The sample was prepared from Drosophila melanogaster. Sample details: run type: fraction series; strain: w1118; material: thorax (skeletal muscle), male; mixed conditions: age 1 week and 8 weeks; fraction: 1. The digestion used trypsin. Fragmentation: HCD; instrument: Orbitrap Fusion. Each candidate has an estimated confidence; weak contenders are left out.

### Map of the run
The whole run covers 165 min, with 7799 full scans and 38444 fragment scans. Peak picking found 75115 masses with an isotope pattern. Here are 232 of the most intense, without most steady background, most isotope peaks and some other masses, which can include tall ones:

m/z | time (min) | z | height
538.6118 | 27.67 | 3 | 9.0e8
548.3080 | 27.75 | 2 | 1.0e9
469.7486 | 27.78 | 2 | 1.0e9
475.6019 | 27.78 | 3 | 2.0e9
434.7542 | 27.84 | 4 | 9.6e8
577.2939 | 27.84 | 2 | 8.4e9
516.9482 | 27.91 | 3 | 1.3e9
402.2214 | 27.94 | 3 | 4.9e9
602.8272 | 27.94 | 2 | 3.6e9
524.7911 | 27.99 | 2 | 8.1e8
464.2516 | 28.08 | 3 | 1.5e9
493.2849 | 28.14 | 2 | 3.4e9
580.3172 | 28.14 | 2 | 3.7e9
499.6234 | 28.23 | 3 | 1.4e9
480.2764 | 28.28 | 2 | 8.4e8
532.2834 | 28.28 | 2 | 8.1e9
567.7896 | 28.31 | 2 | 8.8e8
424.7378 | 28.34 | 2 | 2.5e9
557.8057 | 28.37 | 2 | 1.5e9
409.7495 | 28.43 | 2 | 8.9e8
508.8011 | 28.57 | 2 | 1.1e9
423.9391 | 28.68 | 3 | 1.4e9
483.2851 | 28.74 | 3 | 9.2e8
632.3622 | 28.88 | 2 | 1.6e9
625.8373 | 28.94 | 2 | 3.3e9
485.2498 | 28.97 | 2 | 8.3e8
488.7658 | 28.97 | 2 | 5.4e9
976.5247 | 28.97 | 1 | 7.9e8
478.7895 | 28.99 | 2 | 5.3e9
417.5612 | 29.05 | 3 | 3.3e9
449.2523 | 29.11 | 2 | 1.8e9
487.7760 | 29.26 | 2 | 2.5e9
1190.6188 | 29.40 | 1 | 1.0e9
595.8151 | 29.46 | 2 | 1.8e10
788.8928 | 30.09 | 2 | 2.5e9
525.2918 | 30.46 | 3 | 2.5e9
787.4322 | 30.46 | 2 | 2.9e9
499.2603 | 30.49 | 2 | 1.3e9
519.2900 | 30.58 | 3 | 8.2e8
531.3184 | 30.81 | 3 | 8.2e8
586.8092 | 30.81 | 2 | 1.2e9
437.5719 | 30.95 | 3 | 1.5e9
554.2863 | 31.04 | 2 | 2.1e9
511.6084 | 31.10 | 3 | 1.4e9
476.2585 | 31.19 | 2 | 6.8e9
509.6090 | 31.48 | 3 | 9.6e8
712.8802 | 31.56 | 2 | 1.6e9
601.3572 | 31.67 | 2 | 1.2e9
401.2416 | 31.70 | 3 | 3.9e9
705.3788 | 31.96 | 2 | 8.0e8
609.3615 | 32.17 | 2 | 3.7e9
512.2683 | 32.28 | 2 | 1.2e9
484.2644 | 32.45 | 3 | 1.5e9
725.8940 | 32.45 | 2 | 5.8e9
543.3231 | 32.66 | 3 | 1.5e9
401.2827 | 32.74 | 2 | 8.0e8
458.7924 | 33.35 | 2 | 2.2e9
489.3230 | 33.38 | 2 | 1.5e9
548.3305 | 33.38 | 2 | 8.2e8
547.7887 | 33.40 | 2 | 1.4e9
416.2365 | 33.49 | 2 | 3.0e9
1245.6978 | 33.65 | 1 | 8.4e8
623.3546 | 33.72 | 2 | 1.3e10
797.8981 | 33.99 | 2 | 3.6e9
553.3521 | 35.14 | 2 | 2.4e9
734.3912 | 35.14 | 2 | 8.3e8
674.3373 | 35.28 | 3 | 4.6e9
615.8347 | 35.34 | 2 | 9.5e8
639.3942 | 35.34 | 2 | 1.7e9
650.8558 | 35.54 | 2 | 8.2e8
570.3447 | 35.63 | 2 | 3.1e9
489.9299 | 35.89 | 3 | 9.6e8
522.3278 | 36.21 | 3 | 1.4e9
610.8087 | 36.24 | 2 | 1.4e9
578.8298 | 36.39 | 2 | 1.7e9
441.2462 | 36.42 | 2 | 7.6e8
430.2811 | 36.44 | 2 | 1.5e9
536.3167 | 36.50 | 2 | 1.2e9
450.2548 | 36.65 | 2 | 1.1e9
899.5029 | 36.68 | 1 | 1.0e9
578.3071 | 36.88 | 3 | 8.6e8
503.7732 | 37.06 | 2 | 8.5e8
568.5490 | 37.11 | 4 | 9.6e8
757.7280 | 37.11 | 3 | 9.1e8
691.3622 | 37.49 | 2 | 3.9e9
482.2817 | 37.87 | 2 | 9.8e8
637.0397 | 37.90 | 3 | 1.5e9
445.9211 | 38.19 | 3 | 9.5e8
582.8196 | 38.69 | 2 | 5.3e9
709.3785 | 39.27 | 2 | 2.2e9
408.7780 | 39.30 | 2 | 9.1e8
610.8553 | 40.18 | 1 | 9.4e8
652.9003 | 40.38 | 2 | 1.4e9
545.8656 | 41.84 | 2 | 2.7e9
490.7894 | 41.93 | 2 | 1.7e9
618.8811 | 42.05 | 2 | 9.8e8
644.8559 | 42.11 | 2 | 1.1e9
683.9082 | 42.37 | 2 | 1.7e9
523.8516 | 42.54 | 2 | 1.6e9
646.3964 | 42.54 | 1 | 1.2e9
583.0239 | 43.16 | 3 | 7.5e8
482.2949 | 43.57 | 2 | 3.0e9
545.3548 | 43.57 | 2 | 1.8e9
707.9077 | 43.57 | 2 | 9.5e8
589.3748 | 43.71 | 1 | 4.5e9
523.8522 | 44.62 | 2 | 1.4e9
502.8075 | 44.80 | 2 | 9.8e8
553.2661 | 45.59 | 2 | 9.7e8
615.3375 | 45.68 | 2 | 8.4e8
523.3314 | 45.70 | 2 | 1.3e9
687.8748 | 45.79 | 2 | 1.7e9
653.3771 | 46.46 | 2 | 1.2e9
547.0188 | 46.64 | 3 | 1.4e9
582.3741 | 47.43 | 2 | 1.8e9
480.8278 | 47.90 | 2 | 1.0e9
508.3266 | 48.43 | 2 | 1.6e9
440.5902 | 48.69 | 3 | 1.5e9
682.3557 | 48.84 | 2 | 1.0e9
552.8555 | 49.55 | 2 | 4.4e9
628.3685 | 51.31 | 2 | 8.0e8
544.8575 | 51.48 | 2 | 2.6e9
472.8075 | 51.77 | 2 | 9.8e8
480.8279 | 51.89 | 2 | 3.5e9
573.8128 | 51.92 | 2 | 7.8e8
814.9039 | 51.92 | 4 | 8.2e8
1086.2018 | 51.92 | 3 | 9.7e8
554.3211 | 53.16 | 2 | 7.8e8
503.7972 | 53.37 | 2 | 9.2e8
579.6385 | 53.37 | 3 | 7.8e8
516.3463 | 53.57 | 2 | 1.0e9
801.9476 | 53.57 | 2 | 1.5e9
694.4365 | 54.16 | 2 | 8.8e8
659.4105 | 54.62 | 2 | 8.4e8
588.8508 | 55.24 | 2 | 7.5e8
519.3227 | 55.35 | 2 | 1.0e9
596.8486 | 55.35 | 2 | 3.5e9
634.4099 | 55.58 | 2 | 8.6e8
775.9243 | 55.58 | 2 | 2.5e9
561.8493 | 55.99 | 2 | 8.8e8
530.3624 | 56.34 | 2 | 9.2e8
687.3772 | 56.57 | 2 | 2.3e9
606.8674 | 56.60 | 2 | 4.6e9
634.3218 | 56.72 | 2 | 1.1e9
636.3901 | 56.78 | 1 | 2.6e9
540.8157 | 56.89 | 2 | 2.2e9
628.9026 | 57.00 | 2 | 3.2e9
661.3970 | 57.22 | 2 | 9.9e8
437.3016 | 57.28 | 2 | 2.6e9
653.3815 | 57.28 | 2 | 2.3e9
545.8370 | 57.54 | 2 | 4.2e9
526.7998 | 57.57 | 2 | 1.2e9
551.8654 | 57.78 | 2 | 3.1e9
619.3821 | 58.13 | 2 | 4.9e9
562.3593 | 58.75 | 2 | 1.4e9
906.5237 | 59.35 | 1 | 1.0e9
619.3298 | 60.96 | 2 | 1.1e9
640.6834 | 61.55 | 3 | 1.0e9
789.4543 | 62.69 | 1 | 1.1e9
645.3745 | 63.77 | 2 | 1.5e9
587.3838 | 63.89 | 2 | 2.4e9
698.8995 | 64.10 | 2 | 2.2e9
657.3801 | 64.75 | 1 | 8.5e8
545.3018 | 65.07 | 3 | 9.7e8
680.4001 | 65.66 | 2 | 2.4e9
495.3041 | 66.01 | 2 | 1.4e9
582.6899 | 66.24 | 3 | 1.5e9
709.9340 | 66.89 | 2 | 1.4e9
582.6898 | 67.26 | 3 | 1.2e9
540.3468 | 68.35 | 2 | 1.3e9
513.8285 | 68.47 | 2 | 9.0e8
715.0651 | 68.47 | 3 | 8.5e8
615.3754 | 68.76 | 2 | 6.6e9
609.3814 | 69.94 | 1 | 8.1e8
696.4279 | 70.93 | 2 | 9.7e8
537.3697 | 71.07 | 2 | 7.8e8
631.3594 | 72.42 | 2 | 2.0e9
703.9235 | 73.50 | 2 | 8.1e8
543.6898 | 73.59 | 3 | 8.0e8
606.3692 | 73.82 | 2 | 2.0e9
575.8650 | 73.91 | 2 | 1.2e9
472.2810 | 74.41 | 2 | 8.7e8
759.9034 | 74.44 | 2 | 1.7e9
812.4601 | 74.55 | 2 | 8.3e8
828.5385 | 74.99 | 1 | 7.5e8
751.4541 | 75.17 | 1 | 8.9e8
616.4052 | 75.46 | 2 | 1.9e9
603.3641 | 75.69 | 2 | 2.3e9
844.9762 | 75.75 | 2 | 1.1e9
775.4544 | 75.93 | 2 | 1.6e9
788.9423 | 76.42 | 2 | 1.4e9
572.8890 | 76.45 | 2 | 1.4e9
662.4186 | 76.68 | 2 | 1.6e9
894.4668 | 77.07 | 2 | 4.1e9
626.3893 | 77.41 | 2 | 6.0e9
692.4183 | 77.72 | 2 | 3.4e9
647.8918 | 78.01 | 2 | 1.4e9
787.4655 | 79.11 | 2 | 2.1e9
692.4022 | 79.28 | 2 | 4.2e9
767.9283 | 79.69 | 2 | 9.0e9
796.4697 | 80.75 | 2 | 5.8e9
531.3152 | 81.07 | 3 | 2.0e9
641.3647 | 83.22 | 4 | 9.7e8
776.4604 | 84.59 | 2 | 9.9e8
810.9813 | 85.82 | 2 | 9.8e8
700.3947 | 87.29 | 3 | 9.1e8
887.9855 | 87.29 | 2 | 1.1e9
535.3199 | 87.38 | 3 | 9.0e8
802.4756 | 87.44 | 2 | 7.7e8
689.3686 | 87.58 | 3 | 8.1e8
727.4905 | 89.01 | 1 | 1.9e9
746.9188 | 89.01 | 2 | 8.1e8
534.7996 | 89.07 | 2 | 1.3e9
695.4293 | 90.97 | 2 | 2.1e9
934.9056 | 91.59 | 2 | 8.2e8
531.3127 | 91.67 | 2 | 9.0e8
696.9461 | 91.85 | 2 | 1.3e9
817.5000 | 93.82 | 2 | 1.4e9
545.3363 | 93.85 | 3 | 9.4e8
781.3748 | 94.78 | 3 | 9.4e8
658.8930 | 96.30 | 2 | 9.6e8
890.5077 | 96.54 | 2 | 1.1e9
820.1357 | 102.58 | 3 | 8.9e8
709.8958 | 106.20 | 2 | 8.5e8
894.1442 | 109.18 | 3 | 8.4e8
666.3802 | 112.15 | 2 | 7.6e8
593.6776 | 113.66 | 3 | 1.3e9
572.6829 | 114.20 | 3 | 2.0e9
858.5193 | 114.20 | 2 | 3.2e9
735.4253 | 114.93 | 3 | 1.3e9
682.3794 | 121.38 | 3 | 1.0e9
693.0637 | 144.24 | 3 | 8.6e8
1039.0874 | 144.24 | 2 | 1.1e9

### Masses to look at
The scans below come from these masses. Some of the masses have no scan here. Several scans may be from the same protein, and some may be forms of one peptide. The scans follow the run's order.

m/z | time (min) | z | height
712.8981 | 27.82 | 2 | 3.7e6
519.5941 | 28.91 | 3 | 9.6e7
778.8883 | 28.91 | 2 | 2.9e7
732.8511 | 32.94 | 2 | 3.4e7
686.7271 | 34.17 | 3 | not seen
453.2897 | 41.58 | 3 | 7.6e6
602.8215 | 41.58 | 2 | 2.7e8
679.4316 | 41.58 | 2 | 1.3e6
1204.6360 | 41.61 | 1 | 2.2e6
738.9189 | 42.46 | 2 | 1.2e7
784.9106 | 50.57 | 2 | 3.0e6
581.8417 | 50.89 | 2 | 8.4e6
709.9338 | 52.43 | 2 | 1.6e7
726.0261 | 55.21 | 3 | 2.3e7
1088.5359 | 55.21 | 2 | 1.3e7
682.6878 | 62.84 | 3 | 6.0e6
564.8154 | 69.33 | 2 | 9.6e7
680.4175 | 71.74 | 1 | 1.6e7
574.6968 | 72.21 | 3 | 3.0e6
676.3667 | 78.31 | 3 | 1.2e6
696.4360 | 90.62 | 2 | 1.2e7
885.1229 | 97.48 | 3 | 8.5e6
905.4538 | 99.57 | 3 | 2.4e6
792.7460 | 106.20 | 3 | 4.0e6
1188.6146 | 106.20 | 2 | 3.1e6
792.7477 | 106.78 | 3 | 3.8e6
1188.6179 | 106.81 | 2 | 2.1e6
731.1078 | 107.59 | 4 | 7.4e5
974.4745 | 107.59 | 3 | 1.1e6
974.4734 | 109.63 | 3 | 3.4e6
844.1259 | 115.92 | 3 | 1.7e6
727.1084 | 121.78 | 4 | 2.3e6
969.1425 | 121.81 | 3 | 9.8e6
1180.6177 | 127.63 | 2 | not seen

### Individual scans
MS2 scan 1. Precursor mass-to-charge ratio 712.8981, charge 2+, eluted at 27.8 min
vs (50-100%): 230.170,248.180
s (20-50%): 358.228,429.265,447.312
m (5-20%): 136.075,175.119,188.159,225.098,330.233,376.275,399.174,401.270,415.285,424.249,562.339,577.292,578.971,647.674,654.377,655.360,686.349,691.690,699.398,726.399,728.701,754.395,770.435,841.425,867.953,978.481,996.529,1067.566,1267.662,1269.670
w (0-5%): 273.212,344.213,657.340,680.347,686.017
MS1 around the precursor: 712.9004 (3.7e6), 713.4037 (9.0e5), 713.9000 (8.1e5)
Ranked matches:
* [+229.1629]-QAPEAHDAK[+229.1629], probability 99%
Fragment annotation: 376.275 (y1), 447.312 (y2), 562.339 (y3), 699.398 (y4), 770.435 (y5), 996.529 (y7), 1067.566 (y8), 358.228 (b1), 429.265 (b2), 655.360 (b4), 726.399 (b5), 978.481 (b7), 330.233 (a1), 401.270 (a2), 230.170 (tag ion)

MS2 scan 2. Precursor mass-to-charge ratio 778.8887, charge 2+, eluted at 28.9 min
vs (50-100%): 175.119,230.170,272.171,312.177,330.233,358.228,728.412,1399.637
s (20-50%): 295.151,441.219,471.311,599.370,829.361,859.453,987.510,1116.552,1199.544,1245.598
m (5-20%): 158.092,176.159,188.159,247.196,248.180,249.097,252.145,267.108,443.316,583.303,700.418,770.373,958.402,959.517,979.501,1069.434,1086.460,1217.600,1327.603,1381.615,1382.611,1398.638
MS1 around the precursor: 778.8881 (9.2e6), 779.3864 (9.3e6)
Ranked matches:
* [+229.1629]-QLQEMQEEHR, probability 99%
Fragment annotation: 175.119 (y1), 312.177 (y2), 441.219 (y3), 829.361 (y6), 958.402 (y7), 1086.460 (y8), 1199.544 (y9), 358.228 (b1), 471.311 (b2), 599.370 (b3), 728.412 (b4), 859.453 (b5), 987.510 (b6), 1116.552 (b7), 1245.598 (b8), 158.092 (y1-NH3), 295.151 (y2-NH3), 1069.434 (y8-NH3), 330.233 (a1), 443.316 (a2), 700.418 (a4), 959.517 (a6), 1217.600 (a8), 770.373 (p-NH3(2+)), 249.097 (internal EH-H2O), 267.108 (internal EH), 230.170 (tag ion)

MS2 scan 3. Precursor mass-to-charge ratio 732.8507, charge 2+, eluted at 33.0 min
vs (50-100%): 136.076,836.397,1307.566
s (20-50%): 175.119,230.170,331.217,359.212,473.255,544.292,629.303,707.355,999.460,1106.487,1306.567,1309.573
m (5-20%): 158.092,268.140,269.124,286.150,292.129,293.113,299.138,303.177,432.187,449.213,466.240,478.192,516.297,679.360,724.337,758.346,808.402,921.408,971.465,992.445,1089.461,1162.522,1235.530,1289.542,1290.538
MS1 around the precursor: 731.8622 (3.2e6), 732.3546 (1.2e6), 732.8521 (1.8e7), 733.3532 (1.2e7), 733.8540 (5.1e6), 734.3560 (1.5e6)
Ranked matches:
* [+229.1629]-ENAYEYYQR, probability 99%
Fragment annotation: 175.119 (y1), 303.177 (y2), 466.240 (y3), 629.303 (y4), 758.346 (y5), 921.408 (y6), 992.445 (y7), 1106.487 (y8), 359.212 (b1), 473.255 (b2), 544.292 (b3), 707.355 (b4), 836.397 (b5), 999.460 (b6), 1162.522 (b7), 158.092 (y1-NH3), 286.150 (y2-NH3), 449.213 (y3-NH3), 1089.461 (y8-NH3), 331.217 (a1), 516.297 (a3), 679.360 (a4), 808.402 (a5), 971.465 (a6), 724.337 (p-NH3(2+)), 292.129 (internal YQ), 293.113 (internal YE), 478.192 (internal NAYE), 136.076 (imm. Y), 230.170 (tag ion)

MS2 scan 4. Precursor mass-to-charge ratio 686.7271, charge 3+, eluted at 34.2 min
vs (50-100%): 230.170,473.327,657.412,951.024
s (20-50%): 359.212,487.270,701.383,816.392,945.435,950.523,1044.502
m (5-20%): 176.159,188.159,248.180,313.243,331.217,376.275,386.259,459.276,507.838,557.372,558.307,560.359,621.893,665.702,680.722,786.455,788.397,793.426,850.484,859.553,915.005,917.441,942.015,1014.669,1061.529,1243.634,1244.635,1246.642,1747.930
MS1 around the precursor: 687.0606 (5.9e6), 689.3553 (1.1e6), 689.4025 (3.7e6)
Ranked matches:
* [+229.1629]-EQAEEEVK[+229.1629]PSPK[+229.1629], probability 99%
Fragment annotation: 376.275 (y1), 473.327 (y2), 560.359 (y3), 657.412 (y4), 1014.669 (y5), 507.838 (y5(2+)), 557.372 (y6(2+)), 621.893 (y7(2+)), 786.455 (y10(2+)), 850.484 (y11(2+)), 359.212 (b1), 487.270 (b2), 558.307 (b3), 816.392 (b5), 945.435 (b6), 1044.502 (b7), 701.383 (b8(2+)), 793.426 (b10(2+)), 331.217 (a1), 459.276 (a2), 788.397 (a5), 917.441 (a6), 680.722 (p-H2O(3+)), 230.170 (tag ion)

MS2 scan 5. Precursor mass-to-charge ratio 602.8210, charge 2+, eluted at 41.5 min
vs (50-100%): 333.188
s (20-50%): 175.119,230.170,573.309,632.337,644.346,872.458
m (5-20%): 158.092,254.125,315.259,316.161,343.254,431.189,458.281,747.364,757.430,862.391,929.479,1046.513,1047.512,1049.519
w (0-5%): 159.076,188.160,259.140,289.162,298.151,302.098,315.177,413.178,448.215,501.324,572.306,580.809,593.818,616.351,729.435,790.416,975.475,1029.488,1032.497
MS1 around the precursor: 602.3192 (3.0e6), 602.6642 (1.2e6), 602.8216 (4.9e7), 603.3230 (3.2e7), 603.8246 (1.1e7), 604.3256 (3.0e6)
Ranked matches:
* [+229.1629]-LDDAIDGTR, probability 99%
Fragment annotation: 175.119 (y1), 333.188 (y3), 448.215 (y4), 632.337 (y6), 747.364 (y7), 862.391 (y8), 343.254 (b1), 458.281 (b2), 573.309 (b3), 644.346 (b4), 757.430 (b5), 872.458 (b6), 929.479 (b7), 158.092 (y1-NH3), 259.140 (y2-NH3), 315.177 (y3-H2O), 316.161 (y3-NH3), 431.189 (y4-NH3), 315.259 (a1), 616.351 (a4), 729.435 (a5), 593.818 (p-H2O(2+)), 159.076 (internal GT), 302.098 (internal DDA), 230.170 (tag ion)

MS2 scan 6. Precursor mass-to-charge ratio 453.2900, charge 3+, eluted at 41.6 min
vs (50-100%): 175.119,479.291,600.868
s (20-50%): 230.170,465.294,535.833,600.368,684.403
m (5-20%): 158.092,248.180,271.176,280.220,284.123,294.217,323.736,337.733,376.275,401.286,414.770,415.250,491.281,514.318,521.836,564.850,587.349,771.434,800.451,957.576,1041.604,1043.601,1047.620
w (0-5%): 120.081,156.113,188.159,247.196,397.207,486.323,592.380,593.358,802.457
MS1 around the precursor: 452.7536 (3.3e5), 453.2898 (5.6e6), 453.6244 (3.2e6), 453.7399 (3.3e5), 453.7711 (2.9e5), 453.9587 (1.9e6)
Ranked matches:
* [+229.1629]-K[+229.1629]SPGELLR, probability 99%
Fragment annotation: 175.119 (y1), 401.286 (y3), 587.349 (y5), 684.403 (y6), 771.434 (y7), 294.217 (b1(2+)), 337.733 (b2(2+)), 414.770 (b4(2+)), 957.576 (b5), 479.291 (b5(2+)), 535.833 (b6(2+)), 592.380 (b7(2+)), 158.092 (y1-NH3), 271.176 (y2-NH3), 284.123 (internal PGE), 397.207 (internal PGEL), 230.170 (tag ion)

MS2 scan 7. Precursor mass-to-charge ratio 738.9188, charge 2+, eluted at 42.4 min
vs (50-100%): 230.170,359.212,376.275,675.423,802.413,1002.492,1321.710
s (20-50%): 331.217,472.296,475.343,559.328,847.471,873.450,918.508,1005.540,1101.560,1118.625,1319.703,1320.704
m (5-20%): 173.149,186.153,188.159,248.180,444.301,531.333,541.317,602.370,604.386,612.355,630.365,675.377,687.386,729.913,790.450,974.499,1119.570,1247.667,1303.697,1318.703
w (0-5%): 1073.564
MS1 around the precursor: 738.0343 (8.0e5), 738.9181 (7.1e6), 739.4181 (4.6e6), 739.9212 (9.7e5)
Ranked matches:
* [+229.1629]-ELSAGDAEVK[+229.1629], probability 99%
Fragment annotation: 376.275 (y1), 475.343 (y2), 604.386 (y3), 675.423 (y4), 790.450 (y5), 847.471 (y6), 918.508 (y7), 1005.540 (y8), 1118.625 (y9), 359.212 (b1), 472.296 (b2), 559.328 (b3), 630.365 (b4), 687.386 (b5), 802.413 (b6), 873.450 (b7), 1002.492 (b8), 1101.560 (b9), 541.317 (b3-H2O), 612.355 (b4-H2O), 331.217 (a1), 444.301 (a2), 531.333 (a3), 602.370 (a4), 974.499 (a8), 1073.564 (a9), 729.913 (p-H2O(2+)), 230.170 (tag ion)

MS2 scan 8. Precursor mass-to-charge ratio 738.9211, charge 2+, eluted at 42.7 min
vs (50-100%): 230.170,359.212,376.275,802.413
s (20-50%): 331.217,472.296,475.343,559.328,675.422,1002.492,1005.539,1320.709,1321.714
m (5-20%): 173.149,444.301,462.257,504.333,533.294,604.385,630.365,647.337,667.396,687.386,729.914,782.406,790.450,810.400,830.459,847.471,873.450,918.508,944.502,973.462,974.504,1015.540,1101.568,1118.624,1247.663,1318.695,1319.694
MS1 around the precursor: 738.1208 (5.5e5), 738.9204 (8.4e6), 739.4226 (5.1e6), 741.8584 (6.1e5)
Same precursor as scan 7 and at about the same time. Shared peaks include that scan's y2, y3, y4, y5, y6, y7, y8 and y9.
Ranked matches:
* [+229.1629]-ELSAGDAEVK[+229.1629], probability 99%
Fragment annotation: 376.275 (y1), 475.343 (y2), 604.385 (y3), 675.422 (y4), 790.450 (y5), 847.471 (y6), 918.508 (y7), 1005.539 (y8), 1118.624 (y9), 359.212 (b1), 472.296 (b2), 559.328 (b3), 630.365 (b4), 687.386 (b5), 802.413 (b6), 873.450 (b7), 1002.492 (b8), 1101.568 (b9), 331.217 (a1), 444.301 (a2), 974.504 (a8), 729.914 (p-H2O(2+)), 230.170 (tag ion)
Likely also present: [+229.1629]-TMANYYQK[+229.1629], charge 2, m/z 738.90; its peaks: 462.257 (b2), 504.333 (y2), 533.294 (b3), 647.337 (b4), 667.396 (y3), 810.400 (b5), 830.459 (y4), 944.502 (y5), 973.462 (b6), 1015.540 (y6)

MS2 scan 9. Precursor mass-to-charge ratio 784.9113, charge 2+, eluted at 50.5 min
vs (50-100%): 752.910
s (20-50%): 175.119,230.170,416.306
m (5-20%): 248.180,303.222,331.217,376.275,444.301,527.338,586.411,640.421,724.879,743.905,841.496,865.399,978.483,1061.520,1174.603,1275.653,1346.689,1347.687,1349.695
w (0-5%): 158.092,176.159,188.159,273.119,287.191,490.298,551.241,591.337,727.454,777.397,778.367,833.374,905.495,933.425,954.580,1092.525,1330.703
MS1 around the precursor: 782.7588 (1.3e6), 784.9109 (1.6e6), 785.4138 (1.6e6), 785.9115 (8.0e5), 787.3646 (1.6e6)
Ranked matches:
* [+229.1629]-TIM[+15.9949]ISNISSSDR, probability 99%
Fragment annotation: 175.119 (y1), 551.241 (y5), 778.367 (y7), 865.399 (y8), 978.483 (y9), 331.217 (b1), 444.301 (b2), 591.337 (b3), 905.495 (b6), 158.092 (y1-NH3), 273.119 (y2-NH3), 1061.520 (y10-CH4SO), 1174.603 (y11-CH4SO), 527.338 (b3-CH4SO), 640.421 (b4-CH4SO), 727.454 (b5-CH4SO), 841.496 (b6-CH4SO), 954.580 (b7-CH4SO), 1330.703 (b11-CH4SO), 303.222 (a1), 416.306 (a2), 752.910 (p-CH4SO(2+)), 230.170 (tag ion)

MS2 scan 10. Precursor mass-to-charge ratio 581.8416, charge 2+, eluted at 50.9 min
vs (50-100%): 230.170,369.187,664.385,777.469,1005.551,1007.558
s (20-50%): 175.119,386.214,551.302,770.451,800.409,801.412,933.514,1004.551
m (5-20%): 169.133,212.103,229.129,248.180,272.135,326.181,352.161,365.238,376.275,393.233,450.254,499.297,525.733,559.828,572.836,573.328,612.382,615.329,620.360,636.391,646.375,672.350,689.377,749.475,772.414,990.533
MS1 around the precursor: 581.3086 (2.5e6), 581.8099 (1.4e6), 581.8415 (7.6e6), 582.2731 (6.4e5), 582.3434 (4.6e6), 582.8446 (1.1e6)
Ranked matches:
* [+229.1629]-YGTLIPNR, probability 99%
Fragment annotation: 175.119 (y1), 386.214 (y3), 499.297 (y4), 612.382 (y5), 770.451 (y7), 393.233 (b1), 450.254 (b2), 551.302 (b3), 664.385 (b4), 777.469 (b5), 272.135 (y2-NH3), 369.187 (y3-NH3), 646.375 (b4-H2O), 365.238 (a1), 636.391 (a4), 749.475 (a5), 572.836 (p-H2O(2+)), 573.328 (p-NH3(2+)), 212.103 (internal PN), 230.170 (tag ion)

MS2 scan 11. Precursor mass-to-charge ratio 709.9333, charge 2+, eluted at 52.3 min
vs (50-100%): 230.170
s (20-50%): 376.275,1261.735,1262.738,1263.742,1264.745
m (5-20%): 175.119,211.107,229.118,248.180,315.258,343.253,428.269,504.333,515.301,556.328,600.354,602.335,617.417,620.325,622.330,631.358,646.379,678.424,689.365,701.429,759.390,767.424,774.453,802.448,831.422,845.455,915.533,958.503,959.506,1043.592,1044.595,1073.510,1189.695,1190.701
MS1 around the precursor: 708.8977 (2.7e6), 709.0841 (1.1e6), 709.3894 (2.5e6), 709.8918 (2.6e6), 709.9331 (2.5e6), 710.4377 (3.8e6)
Ranked matches:
* [+229.1629]-PTSSSILQK[+229.1629], probability 99%
Fragment annotation: 376.275 (y1), 504.333 (y2), 617.417 (y3), 428.269 (b2), 515.301 (b3), 602.335 (b4), 689.365 (b5), 802.448 (b6), 915.533 (b7), 1043.592 (b8), 774.453 (a6), 230.170 (tag ion), 1044.595 (b8 13C)

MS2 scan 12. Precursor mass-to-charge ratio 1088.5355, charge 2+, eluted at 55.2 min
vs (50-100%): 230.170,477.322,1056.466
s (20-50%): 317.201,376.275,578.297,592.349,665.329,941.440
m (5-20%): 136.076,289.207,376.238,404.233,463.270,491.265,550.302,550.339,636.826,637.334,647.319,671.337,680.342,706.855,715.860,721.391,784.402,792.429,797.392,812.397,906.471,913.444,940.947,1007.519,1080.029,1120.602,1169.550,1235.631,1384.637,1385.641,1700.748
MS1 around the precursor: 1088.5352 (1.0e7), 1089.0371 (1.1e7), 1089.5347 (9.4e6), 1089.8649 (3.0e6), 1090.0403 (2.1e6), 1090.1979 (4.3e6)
Ranked matches:
* [+229.1629]-SSSSSFEDLTNAEDTK[+229.1629], probability 99%
Fragment annotation: 376.275 (y1), 477.322 (y2), 592.349 (y3), 721.391 (y4), 792.429 (y5), 906.471 (y6), 1007.519 (y7), 1120.602 (y8), 1235.631 (y9), 317.201 (b1), 404.233 (b2), 491.265 (b3), 578.297 (b4), 665.329 (b5), 812.397 (b6), 941.440 (b7), 1056.466 (b8), 1169.550 (b9), 1384.637 (b11), 647.319 (b5-H2O), 289.207 (a1), 376.238 (a2), 463.270 (a3), 550.302 (a4), 637.334 (a5), 784.402 (a6), 913.444 (a7), 1080.029 (p-NH3(2+)), 230.170 (tag ion), 1385.641 (b11 13C)

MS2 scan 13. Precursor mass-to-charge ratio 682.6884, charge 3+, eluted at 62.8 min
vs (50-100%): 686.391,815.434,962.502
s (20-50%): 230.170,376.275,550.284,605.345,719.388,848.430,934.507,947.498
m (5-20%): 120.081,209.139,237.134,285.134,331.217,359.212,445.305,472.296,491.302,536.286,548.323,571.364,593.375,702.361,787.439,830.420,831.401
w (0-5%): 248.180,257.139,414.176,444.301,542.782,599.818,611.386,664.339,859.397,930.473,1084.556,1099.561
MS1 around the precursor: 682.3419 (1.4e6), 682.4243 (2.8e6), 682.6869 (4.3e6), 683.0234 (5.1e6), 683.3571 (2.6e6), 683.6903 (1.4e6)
Ranked matches:
* [+229.1629]-ELVDEFHVENGGDK[+229.1629], probability 99%
Fragment annotation: 376.275 (y1), 491.302 (y2), 548.323 (y3), 605.345 (y4), 719.388 (y5), 848.430 (y6), 947.498 (y7), 1084.556 (y8), 542.782 (y8(2+)), 359.212 (b1), 472.296 (b2), 571.364 (b3), 686.391 (b4), 815.434 (b5), 962.502 (b6), 1099.561 (b7), 550.284 (b7(2+)), 599.818 (b8(2+)), 664.339 (b9(2+)), 702.361 (y5-NH3), 830.420 (y6-H2O), 831.401 (y6-NH3), 930.473 (y7-NH3), 331.217 (a1), 444.301 (a2), 787.439 (a5), 934.507 (a6), 209.139 (internal HV-CO), 237.134 (internal HV), 257.139 (internal FH-CO), 285.134 (internal FH), 414.176 (internal EFH), 120.081 (imm. F), 230.170 (tag ion)

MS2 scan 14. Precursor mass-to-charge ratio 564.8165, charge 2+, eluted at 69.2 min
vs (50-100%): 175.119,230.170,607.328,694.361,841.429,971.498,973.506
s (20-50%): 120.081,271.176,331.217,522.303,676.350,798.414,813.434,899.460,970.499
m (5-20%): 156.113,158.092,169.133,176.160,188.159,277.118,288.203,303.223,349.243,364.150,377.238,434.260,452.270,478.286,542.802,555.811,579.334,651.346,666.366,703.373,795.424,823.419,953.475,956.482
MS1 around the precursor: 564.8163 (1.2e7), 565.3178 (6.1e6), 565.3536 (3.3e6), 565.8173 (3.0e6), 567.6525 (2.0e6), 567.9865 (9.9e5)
Ranked matches:
* [+229.1629]-TFESFIR, probability 99%
Fragment annotation: 175.119 (y1), 288.203 (y2), 522.303 (y4), 651.346 (y5), 798.414 (y6), 331.217 (b1), 478.286 (b2), 607.328 (b3), 694.361 (b4), 841.429 (b5), 158.092 (y1-NH3), 271.176 (y2-NH3), 676.350 (b4-H2O), 823.419 (b5-H2O), 303.223 (a1), 579.334 (a3), 666.366 (a4), 813.434 (a5), 555.811 (p-H2O(2+)), 277.118 (internal FE), 364.150 (internal FES), 120.081 (imm. F), 230.170 (tag ion)

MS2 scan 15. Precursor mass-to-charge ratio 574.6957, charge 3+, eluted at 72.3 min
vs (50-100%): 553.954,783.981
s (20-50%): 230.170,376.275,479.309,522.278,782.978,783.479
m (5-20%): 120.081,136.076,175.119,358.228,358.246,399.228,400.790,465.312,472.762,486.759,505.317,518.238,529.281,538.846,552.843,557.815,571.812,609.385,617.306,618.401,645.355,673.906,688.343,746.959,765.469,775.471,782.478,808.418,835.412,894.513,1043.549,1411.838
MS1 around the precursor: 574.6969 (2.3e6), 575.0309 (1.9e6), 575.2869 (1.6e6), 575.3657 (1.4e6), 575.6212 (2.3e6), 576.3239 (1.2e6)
Ranked matches:
* [+229.1629]-QK[+229.1629]LEFLEK[+229.1629], probability 99%
Fragment annotation: 376.275 (y1), 505.317 (y2), 618.401 (y3), 765.469 (y4), 894.513 (y5), 358.228 (b1), 358.246 (b2(2+)), 479.309 (b4(2+)), 552.843 (b5(2+)), 609.385 (b6(2+)), 673.906 (b7(2+)), 120.081 (imm. F), 230.170 (tag ion)

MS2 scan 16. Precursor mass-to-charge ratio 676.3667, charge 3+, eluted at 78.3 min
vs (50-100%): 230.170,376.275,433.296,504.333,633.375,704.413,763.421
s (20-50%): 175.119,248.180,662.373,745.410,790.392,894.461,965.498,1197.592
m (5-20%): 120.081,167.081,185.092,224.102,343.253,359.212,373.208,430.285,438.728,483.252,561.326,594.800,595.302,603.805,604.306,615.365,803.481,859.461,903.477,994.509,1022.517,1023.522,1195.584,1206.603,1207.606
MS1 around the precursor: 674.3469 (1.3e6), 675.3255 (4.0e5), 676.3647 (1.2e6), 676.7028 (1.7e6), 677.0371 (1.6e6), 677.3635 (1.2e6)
Ranked matches:
* [+229.1629]-ISMTTMAGTTVAEAGK[+229.1629], probability 99%
Fragment annotation: 376.275 (y1), 433.296 (y2), 504.333 (y3), 633.375 (y4), 704.413 (y5), 803.481 (y6), 343.253 (b1), 430.285 (b2), 561.326 (b3), 662.373 (b4), 763.421 (b5), 894.461 (b6), 965.498 (b7), 1022.517 (b8), 615.365 (y4-H2O), 745.410 (b5-H2O), 1206.603 (b10-H2O), 373.208 (internal TTVA), 230.170 (tag ion), 1023.522 (b8 13C), 1207.606 (b10-H2O 13C)

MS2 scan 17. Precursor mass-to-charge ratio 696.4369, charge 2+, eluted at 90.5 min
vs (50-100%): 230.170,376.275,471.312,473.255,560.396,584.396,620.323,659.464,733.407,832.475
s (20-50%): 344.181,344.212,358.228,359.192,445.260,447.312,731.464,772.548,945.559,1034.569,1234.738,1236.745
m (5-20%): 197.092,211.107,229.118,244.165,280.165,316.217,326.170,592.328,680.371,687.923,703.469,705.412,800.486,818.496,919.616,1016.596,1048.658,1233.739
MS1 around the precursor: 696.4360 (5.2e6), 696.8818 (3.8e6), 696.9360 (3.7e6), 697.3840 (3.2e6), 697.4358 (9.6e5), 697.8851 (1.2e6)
Ranked matches:
* [+229.1629]-NEFIVLAK[+229.1629], probability 99%
Fragment annotation: 376.275 (y1), 447.312 (y2), 560.396 (y3), 659.464 (y4), 772.548 (y5), 919.616 (y6), 1048.658 (y7), 344.212 (b1), 473.255 (b2), 620.323 (b3), 733.407 (b4), 832.475 (b5), 945.559 (b6), 1016.596 (b7), 316.217 (a1), 445.260 (a2), 592.328 (a3), 705.412 (a4), 687.923 (p-NH3(2+)), 230.170 (tag ion)

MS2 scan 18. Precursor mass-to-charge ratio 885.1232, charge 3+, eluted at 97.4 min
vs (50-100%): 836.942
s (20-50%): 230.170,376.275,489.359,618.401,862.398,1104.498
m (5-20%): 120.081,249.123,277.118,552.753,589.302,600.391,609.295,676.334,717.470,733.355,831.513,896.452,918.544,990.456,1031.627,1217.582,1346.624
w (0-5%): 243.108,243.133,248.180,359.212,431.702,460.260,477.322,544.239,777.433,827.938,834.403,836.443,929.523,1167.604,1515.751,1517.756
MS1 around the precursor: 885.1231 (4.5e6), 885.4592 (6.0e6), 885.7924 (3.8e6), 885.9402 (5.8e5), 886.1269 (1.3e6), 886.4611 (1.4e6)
Ranked matches:
* [+229.1629]-TEESGEQNLEFEISNVEIK[+229.1629], probability 99%
Fragment annotation: 376.275 (y1), 489.359 (y2), 618.401 (y3), 717.470 (y4), 831.513 (y5), 918.544 (y6), 1031.627 (y7), 460.260 (b2), 589.302 (b3), 676.334 (b4), 733.355 (b5), 862.398 (b6), 990.456 (b7), 1104.498 (b8), 1217.582 (b9), 1346.624 (b10), 600.391 (y3-H2O), 834.403 (a6), 243.108 (internal QN), 243.133 (internal LE), 249.123 (internal EF-CO), 277.118 (internal EF), 120.081 (imm. F), 230.170 (tag ion)

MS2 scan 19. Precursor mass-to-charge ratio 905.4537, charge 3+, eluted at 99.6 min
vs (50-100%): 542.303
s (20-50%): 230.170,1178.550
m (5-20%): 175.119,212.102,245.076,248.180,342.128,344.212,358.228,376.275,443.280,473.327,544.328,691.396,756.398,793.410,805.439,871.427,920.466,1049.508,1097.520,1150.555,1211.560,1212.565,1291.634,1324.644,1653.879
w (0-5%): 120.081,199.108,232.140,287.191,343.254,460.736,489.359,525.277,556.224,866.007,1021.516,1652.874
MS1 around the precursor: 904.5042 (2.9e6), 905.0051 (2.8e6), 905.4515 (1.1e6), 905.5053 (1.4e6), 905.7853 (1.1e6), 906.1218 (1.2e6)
Ranked matches:
* [+229.1629]-NVTFNDEEIVINPEDVDPNVGR, probability 99%
Fragment annotation: 175.119 (y1), 232.140 (y2), 542.303 (y5), 756.398 (y7), 871.427 (y8), 1097.520 (y10), 1211.560 (y11), 1324.644 (y12), 344.212 (b1), 443.280 (b2), 544.328 (b3), 691.396 (b4), 805.439 (b5), 920.466 (b6), 1049.508 (b7), 1178.550 (b8), 1291.634 (b9), 525.277 (y5-NH3), 1021.516 (a7), 1150.555 (a8), 212.102 (internal NP), 245.076 (internal DE), 342.128 (internal PED), 556.224 (internal PEDVD), 120.081 (imm. F), 230.170 (tag ion), 1212.565 (y11 13C)

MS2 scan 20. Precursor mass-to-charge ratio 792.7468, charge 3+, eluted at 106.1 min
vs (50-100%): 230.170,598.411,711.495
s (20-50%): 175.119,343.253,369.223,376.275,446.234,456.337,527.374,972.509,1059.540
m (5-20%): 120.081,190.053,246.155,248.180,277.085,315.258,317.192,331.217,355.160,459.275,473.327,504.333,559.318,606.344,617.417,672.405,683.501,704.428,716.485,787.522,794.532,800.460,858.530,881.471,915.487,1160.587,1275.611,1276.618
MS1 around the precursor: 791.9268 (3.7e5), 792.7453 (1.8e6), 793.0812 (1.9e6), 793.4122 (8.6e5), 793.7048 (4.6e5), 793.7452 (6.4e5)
Ranked matches:
* [+229.1629]-LIAALM[+15.9949]ENDTSGDQLLEAAR, probability 99%
Fragment annotation: 175.119 (y1), 246.155 (y2), 317.192 (y3), 446.234 (y4), 559.318 (y5), 672.405 (y6), 800.460 (y7), 915.487 (y8), 972.509 (y9), 1059.540 (y10), 1160.587 (y11), 1275.611 (y12), 343.253 (b1), 456.337 (b2), 527.374 (b3), 598.411 (b4), 711.495 (b5), 858.530 (b6), 794.532 (b6-CH4SO), 315.258 (a1), 683.501 (a5), 277.085 (internal M[+15.9949]E), 230.170 (tag ion), 1276.618 (y12 13C)

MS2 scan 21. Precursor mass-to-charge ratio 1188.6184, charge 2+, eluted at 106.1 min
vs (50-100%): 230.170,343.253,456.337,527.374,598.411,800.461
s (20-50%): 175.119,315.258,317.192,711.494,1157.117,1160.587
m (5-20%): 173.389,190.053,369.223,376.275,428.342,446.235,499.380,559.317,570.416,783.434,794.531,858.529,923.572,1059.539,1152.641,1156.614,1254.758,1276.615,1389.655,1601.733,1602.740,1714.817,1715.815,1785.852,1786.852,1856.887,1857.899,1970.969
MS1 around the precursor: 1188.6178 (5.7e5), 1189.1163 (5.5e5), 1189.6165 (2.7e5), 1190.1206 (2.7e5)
Same neutral mass as scan 20, at another charge and at about the same time. Recurring here: scan 20's b6, y1, y3, y4, y5, y7, y10 and y11.
Ranked matches:
* [+229.1629]-LIAALM[+15.9949]ENDTSGDQLLEAAR, probability 99%
Fragment annotation: 175.119 (y1), 317.192 (y3), 446.235 (y4), 559.317 (y5), 800.461 (y7), 1059.539 (y10), 1160.587 (y11), 1389.655 (y13), 343.253 (b1), 456.337 (b2), 527.374 (b3), 598.411 (b4), 711.494 (b5), 858.529 (b6), 783.434 (y7-NH3), 1601.733 (y15-CH4SO), 1714.817 (y16-CH4SO), 1785.852 (y17-CH4SO), 1856.887 (y18-CH4SO), 794.531 (b6-CH4SO), 923.572 (b7-CH4SO), 1152.641 (b9-CH4SO), 315.258 (a1), 428.342 (a2), 499.380 (a3), 570.416 (a4), 1156.614 (p-CH4SO(2+)), 230.170 (tag ion), 1157.117 (p-CH4SO(2+) 13C), 1602.740 (y15-CH4SO 13C), 1715.815 (y16-CH4SO 13C), 1786.852 (y17-CH4SO 13C), 1857.899 (y18-CH4SO 13C)

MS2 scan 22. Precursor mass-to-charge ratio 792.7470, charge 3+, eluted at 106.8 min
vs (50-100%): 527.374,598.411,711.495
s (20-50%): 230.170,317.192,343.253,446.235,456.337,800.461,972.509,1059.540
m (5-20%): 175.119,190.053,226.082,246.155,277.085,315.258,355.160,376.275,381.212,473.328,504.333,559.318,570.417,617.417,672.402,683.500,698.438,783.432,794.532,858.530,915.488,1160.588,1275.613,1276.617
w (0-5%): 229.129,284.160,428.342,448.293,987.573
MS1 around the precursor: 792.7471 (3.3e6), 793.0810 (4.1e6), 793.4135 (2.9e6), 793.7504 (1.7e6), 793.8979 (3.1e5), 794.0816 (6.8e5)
The same precursor as scan 20. The peaks in common include scan 20's y5, y6, y7, y8, y9, y10, y11 and y12.
Ranked matches:
* [+229.1629]-LIAALM[+15.9949]ENDTSGDQLLEAAR, probability 99%
Fragment annotation: 175.119 (y1), 246.155 (y2), 317.192 (y3), 446.235 (y4), 559.318 (y5), 672.402 (y6), 800.461 (y7), 915.488 (y8), 972.509 (y9), 1059.540 (y10), 1160.588 (y11), 1275.613 (y12), 343.253 (b1), 456.337 (b2), 527.374 (b3), 598.411 (b4), 711.495 (b5), 858.530 (b6), 987.573 (b7), 229.129 (y2-NH3), 783.432 (y7-NH3), 794.532 (b6-CH4SO), 315.258 (a1), 428.342 (a2), 570.417 (a4), 683.500 (a5), 277.085 (internal M[+15.9949]E), 230.170 (tag ion), 1276.617 (y12 13C)

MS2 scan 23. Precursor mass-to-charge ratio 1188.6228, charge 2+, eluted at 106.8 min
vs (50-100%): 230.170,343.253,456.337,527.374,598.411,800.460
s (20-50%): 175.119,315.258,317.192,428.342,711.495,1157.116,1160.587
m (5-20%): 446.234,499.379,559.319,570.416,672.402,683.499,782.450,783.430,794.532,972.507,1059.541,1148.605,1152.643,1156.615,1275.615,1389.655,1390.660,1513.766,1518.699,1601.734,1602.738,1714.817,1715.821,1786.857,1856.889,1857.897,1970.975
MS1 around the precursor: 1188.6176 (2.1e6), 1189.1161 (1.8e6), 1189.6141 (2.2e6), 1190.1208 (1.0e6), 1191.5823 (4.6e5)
The same precursor as scan 21. Shared peaks include scan 21's y1, y3, y4, y5, y7, y10, y11 and y13.
Ranked matches:
* [+229.1629]-LIAALM[+15.9949]ENDTSGDQLLEAAR, probability 90%
Fragment annotation: 175.119 (y1), 317.192 (y3), 446.234 (y4), 559.319 (y5), 672.402 (y6), 800.460 (y7), 972.507 (y9), 1059.541 (y10), 1160.587 (y11), 1275.615 (y12), 1389.655 (y13), 1518.699 (y14), 343.253 (b1), 456.337 (b2), 527.374 (b3), 598.411 (b4), 711.495 (b5), 782.450 (y7-H2O), 783.430 (y7-NH3), 1601.734 (y15-CH4SO), 1714.817 (y16-CH4SO), 1856.889 (y18-CH4SO), 794.532 (b6-CH4SO), 1152.643 (b9-CH4SO), 315.258 (a1), 428.342 (a2), 499.379 (a3), 570.416 (a4), 683.499 (a5), 1156.615 (p-CH4SO(2+)), 230.170 (tag ion), 1390.660 (y13 13C), 1602.738 (y15-CH4SO 13C), 1715.821 (y16-CH4SO 13C), 1857.897 (y18-CH4SO 13C)

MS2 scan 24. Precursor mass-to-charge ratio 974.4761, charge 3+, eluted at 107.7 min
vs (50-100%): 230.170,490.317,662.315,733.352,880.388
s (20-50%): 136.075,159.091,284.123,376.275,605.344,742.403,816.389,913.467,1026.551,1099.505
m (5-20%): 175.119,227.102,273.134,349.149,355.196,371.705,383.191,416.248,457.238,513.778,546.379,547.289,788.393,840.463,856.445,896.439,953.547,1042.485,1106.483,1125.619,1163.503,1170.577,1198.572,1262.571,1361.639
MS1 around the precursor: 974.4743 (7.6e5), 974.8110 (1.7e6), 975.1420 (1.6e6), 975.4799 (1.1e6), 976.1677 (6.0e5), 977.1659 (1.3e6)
Ranked matches:
* [+229.1629]-WMDAM[+15.9949]PEGVYANWVLGNHDNK[+229.1629], probability 99%
Fragment annotation: 376.275 (y1), 490.317 (y2), 605.344 (y3), 742.403 (y4), 371.705 (y4(2+)), 856.445 (y5), 913.467 (y6), 457.238 (y6(2+)), 1026.551 (y7), 513.778 (y7(2+)), 1125.619 (y8), 416.248 (b1), 547.289 (b2), 662.315 (b3), 733.352 (b4), 880.388 (b5), 1106.483 (b7), 1163.503 (b8), 1262.571 (b9), 896.439 (y6-NH3), 816.389 (b5-CH4SO), 1042.485 (b7-CH4SO), 1099.505 (b8-CH4SO), 1198.572 (b9-CH4SO), 1361.639 (b10-CH4SO), 227.102 (internal PE), 284.123 (internal PEG), 349.149 (internal YAN), 383.191 (internal PEGV), 136.075 (imm. Y), 159.091 (imm. W), 230.170 (tag ion)

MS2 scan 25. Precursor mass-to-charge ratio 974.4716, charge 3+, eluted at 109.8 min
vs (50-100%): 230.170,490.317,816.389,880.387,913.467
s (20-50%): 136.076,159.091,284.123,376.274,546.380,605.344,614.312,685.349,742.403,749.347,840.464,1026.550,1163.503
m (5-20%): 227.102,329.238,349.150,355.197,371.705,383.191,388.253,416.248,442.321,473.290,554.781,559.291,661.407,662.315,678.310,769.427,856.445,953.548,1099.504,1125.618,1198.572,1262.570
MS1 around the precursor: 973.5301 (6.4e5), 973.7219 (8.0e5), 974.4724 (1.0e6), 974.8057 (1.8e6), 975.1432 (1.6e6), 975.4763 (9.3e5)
The same precursor as scan 24, but 2 min later. A modification may sit on another residue here, which would move the fragments between the two sites. The peaks in common include that scan's y2, y3, y4, y4(2+), y5, y6, y7 and y8.
Ranked matches:
* [+229.1629]-WM[+15.9949]DAMPEGVYANWVLGNHDNK[+229.1629], probability 98%
Fragment annotation: 376.274 (y1), 490.317 (y2), 605.344 (y3), 742.403 (y4), 371.705 (y4(2+)), 856.445 (y5), 913.467 (y6), 1026.550 (y7), 1125.618 (y8), 416.248 (b1), 678.310 (b3), 749.347 (b4), 880.387 (b5), 1163.503 (b8), 1262.570 (b9), 473.290 (y2-NH3), 614.312 (b3-CH4SO), 685.349 (b4-CH4SO), 816.389 (b5-CH4SO), 1099.504 (b8-CH4SO), 1198.572 (b9-CH4SO), 388.253 (a1), 227.102 (internal PE), 284.123 (internal PEG), 349.150 (internal YAN), 383.191 (internal PEGV), 136.076 (imm. Y), 159.091 (imm. W), 230.170 (tag ion)

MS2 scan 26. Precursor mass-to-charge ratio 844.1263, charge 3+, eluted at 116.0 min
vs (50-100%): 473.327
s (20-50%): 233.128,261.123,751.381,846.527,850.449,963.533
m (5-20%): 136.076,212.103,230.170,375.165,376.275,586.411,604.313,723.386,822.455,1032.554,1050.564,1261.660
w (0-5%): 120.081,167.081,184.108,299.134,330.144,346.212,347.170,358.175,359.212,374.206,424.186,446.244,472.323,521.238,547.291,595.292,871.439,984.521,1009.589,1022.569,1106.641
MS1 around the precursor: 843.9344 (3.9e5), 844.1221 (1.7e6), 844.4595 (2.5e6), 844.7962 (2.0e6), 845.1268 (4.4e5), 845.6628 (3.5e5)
Ranked matches:
* [+229.1629]-ESTGFVLSPNYPYPYIPK[+229.1629], probability 99%
Fragment annotation: 376.275 (y1), 473.327 (y2), 586.411 (y3), 846.527 (y5), 1009.589 (y6), 1106.641 (y7), 359.212 (b1), 446.244 (b2), 547.291 (b3), 604.313 (b4), 751.381 (b5), 850.449 (b6), 963.533 (b7), 1050.564 (b8), 1261.660 (b10), 1032.554 (b8-H2O), 723.386 (a5), 822.455 (a6), 1022.569 (a8), 184.108 (internal PN-CO), 212.103 (internal PN), 233.128 (internal YP-CO), 261.123 (internal YP), 299.134 (internal SPN), 358.175 (internal PYP), 374.206 (internal PYI), 375.165 (internal PNY), 424.186 (internal YPY), 521.238 (internal YPYP), 120.081 (imm. F), 136.076 (imm. Y), 230.170 (tag ion)

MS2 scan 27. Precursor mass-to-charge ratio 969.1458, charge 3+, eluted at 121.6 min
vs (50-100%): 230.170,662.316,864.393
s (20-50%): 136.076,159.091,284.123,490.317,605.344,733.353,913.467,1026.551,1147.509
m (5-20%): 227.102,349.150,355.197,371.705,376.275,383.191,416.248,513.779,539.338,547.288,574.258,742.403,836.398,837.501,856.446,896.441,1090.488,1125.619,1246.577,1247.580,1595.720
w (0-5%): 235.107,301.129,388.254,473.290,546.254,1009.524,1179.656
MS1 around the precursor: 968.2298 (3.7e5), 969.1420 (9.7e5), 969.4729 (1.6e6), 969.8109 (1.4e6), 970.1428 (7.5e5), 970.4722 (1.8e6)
Against scan 25, the neutral mass is about 15.98 Da lighter. The peaks in common include that scan's y2, y3, y4, y4(2+), y5, y6, y7 and y8. Shifted by that mass: that scan's b4 to 733.353, b5 to 864.393, b8 to 1147.509, b9 to 1246.577.
Ranked matches:
* [+229.1629]-WMDAMPEGVYANWVLGNHDNK[+229.1629], probability 99%
Fragment annotation: 376.275 (y1), 490.317 (y2), 605.344 (y3), 742.403 (y4), 371.705 (y4(2+)), 856.446 (y5), 913.467 (y6), 1026.551 (y7), 513.779 (y7(2+)), 1125.619 (y8), 416.248 (b1), 547.288 (b2), 662.316 (b3), 733.353 (b4), 864.393 (b5), 1090.488 (b7), 1147.509 (b8), 1246.577 (b9), 473.290 (y2-NH3), 896.441 (y6-NH3), 1009.524 (y7-NH3), 388.254 (a1), 836.398 (a5), 227.102 (internal PE), 235.107 (internal YA), 284.123 (internal PEG), 301.129 (internal NW), 349.150 (internal YAN), 383.191 (internal PEGV), 546.254 (internal PEGVY), 136.076 (imm. Y), 159.091 (imm. W), 230.170 (tag ion), 1247.580 (b9 13C)

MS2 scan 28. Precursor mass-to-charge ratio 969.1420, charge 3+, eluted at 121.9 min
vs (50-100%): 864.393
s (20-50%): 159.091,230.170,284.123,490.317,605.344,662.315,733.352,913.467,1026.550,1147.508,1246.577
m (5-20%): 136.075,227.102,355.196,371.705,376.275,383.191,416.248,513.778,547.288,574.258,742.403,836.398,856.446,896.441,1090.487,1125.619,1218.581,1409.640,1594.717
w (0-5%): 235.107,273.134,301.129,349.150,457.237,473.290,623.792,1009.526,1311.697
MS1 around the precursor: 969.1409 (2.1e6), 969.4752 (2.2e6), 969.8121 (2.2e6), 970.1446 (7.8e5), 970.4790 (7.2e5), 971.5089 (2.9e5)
Same precursor as scan 27 and at about the same time. Shared peaks include scan 27's y3, y4, y4(2+), y5, y6, y7, y7(2+) and y8.
Ranked matches:
* [+229.1629]-WMDAMPEGVYANWVLGNHDNK[+229.1629], probability 99%
Fragment annotation: 376.275 (y1), 490.317 (y2), 605.344 (y3), 742.403 (y4), 371.705 (y4(2+)), 856.446 (y5), 913.467 (y6), 457.237 (y6(2+)), 1026.550 (y7), 513.778 (y7(2+)), 1125.619 (y8), 1311.697 (y9), 416.248 (b1), 547.288 (b2), 662.315 (b3), 733.352 (b4), 864.393 (b5), 1090.487 (b7), 1147.508 (b8), 1246.577 (b9), 1409.640 (b10), 1594.717 (b12), 473.290 (y2-NH3), 896.441 (y6-NH3), 1009.526 (y7-NH3), 836.398 (a5), 1218.581 (a9), 227.102 (internal PE), 235.107 (internal YA), 273.134 (internal NW-CO), 284.123 (internal PEG), 301.129 (internal NW), 349.150 (internal YAN), 383.191 (internal PEGV), 136.075 (imm. Y), 159.091 (imm. W), 230.170 (tag ion)

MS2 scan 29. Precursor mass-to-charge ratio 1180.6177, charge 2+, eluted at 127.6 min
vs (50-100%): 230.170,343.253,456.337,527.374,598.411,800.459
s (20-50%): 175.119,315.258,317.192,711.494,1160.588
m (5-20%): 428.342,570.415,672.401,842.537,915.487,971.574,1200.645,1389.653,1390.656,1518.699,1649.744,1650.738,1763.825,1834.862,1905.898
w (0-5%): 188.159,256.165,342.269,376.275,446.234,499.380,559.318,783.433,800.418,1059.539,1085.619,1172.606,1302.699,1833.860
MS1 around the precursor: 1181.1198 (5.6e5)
Against scan 20, the neutral mass is about 16.00 Da lighter. The peaks in common include scan 20's y3, y4, y5, y6, y7, y8, y10 and y11. Shifted by that mass: that scan's b6 to 842.537.
Ranked matches:
* [+229.1629]-LIAALMENDTSGDQLLEAAR, probability 99%
Fragment annotation: 175.119 (y1), 317.192 (y3), 446.234 (y4), 559.318 (y5), 672.401 (y6), 800.459 (y7), 915.487 (y8), 1059.539 (y10), 1160.588 (y11), 1389.653 (y13), 1518.699 (y14), 1649.744 (y15), 1833.860 (y17), 343.253 (b1), 456.337 (b2), 527.374 (b3), 598.411 (b4), 711.494 (b5), 842.537 (b6), 971.574 (b7), 1085.619 (b8), 1200.645 (b9), 783.433 (y7-NH3), 315.258 (a1), 428.342 (a2), 499.380 (a3), 570.415 (a4), 256.165 (internal IAA), 230.170 (tag ion), 1390.656 (y13 13C)

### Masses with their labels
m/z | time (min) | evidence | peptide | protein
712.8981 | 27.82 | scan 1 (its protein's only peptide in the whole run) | [+229.1629]-QAPEAHDAK[+229.1629] | GH07049p (Q9VTC3) (rests on one peptide)
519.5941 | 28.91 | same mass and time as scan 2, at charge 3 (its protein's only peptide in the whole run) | [+229.1629]-QLQEMQEEHR | dokb (rests on one peptide)
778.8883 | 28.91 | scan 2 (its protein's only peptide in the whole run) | [+229.1629]-QLQEMQEEHR | dokb (rests on one peptide)
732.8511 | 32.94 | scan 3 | [+229.1629]-ENAYEYYQR | Tmem63
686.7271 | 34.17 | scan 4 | [+229.1629]-EQAEEEVK[+229.1629]PSPK[+229.1629] | Pkcdelta
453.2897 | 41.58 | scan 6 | [+229.1629]-K[+229.1629]SPGELLR | Pkcdelta
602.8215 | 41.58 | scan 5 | [+229.1629]-LDDAIDGTR | rhea
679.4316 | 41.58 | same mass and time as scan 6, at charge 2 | [+229.1629]-K[+229.1629]SPGELLR | Pkcdelta
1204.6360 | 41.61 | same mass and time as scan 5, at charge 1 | [+229.1629]-LDDAIDGTR | rhea
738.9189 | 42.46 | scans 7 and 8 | [+229.1629]-ELSAGDAEVK[+229.1629] | mRpL45
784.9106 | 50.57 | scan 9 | [+229.1629]-TIM[+15.9949]ISNISSSDR | Tmem63
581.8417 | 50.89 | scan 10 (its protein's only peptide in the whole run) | [+229.1629]-YGTLIPNR | bol (rests on one peptide)
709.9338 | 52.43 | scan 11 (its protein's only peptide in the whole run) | [+229.1629]-PTSSSILQK[+229.1629] | peptidyl-tRNA hydrolase (Q9VG06) (rests on one peptide)
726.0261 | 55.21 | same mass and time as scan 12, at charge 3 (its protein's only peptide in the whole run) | [+229.1629]-SSSSSFEDLTNAEDTK[+229.1629] | zda (rests on one peptide)
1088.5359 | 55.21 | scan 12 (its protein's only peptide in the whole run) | [+229.1629]-SSSSSFEDLTNAEDTK[+229.1629] | zda (rests on one peptide)
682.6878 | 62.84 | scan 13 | [+229.1629]-ELVDEFHVENGGDK[+229.1629] | Mal-A1
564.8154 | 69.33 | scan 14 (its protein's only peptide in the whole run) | [+229.1629]-TFESFIR | GstE7 (rests on one peptide)
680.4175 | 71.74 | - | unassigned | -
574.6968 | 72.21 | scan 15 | [+229.1629]-QK[+229.1629]LEFLEK[+229.1629] | mRpL45
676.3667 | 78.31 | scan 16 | [+229.1629]-ISMTTMAGTTVAEAGK[+229.1629] | Pkcdelta
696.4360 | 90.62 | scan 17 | [+229.1629]-NEFIVLAK[+229.1629] | rhea
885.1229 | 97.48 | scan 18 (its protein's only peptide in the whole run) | [+229.1629]-TEESGEQNLEFEISNVEIK[+229.1629] | Ibf1 (rests on one peptide)
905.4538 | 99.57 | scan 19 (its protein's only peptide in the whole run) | [+229.1629]-NVTFNDEEIVINPEDVDPNVGR | NiPp1 (rests on one peptide)
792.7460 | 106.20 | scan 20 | [+229.1629]-LIAALM[+15.9949]ENDTSGDQLLEAAR | rhea
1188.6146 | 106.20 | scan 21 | [+229.1629]-LIAALM[+15.9949]ENDTSGDQLLEAAR | rhea
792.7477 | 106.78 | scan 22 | [+229.1629]-LIAALM[+15.9949]ENDTSGDQLLEAAR | rhea
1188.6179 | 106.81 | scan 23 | [+229.1629]-LIAALM[+15.9949]ENDTSGDQLLEAAR | rhea
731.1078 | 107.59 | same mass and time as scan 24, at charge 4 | [+229.1629]-WMDAM[+15.9949]PEGVYANWVLGNHDNK[+229.1629] | Mal-A1
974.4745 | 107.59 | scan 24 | [+229.1629]-WMDAM[+15.9949]PEGVYANWVLGNHDNK[+229.1629] | Mal-A1
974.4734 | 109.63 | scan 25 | [+229.1629]-WM[+15.9949]DAMPEGVYANWVLGNHDNK[+229.1629] | Mal-A1
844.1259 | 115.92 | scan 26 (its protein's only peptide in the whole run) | [+229.1629]-ESTGFVLSPNYPYPYIPK[+229.1629] | Uncharacterized protein, isoform E (A0A0B4K760) (rests on one peptide)
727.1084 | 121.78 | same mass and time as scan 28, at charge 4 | [+229.1629]-WMDAMPEGVYANWVLGNHDNK[+229.1629] | Mal-A1
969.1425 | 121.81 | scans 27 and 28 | [+229.1629]-WMDAMPEGVYANWVLGNHDNK[+229.1629] | Mal-A1
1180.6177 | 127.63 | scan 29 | [+229.1629]-LIAALMENDTSGDQLLEAAR | rhea

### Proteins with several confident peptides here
- Scans 3 and 9: 2 peptides of Mechanosensitive cation channel Tmem63 (Tmem63, Q6NP91). These scans cover residues 236-247 and 315-323 of its 760 residues.
- Scans 4, 6 and 16: 3 peptides of protein kinase C (Pkcdelta, Q9VYN1). These scans cover residues 180-191, 277-284 and 984-999 of its 1894 residues.
- Scans 5, 17, 20, 21, 22, 23 and 29: 3 peptides of Rhea, isoform B (rhea, Q9VSL8). These scans cover residues 610-629, 1533-1540 and 1802-1810 of its 2836 residues.
- Scans 7, 8 and 15: 2 peptides of Large ribosomal subunit protein mL45 (mRpL45, Q9VCX3). These scans cover residues 138-145 and 323-332 of its 361 residues.
- Scans 13, 24, 25, 27 and 28: 2 peptides of Maltase A1 (Mal-A1, P07190). These scans cover residues 278-291 and 345-365 of its 577 residues.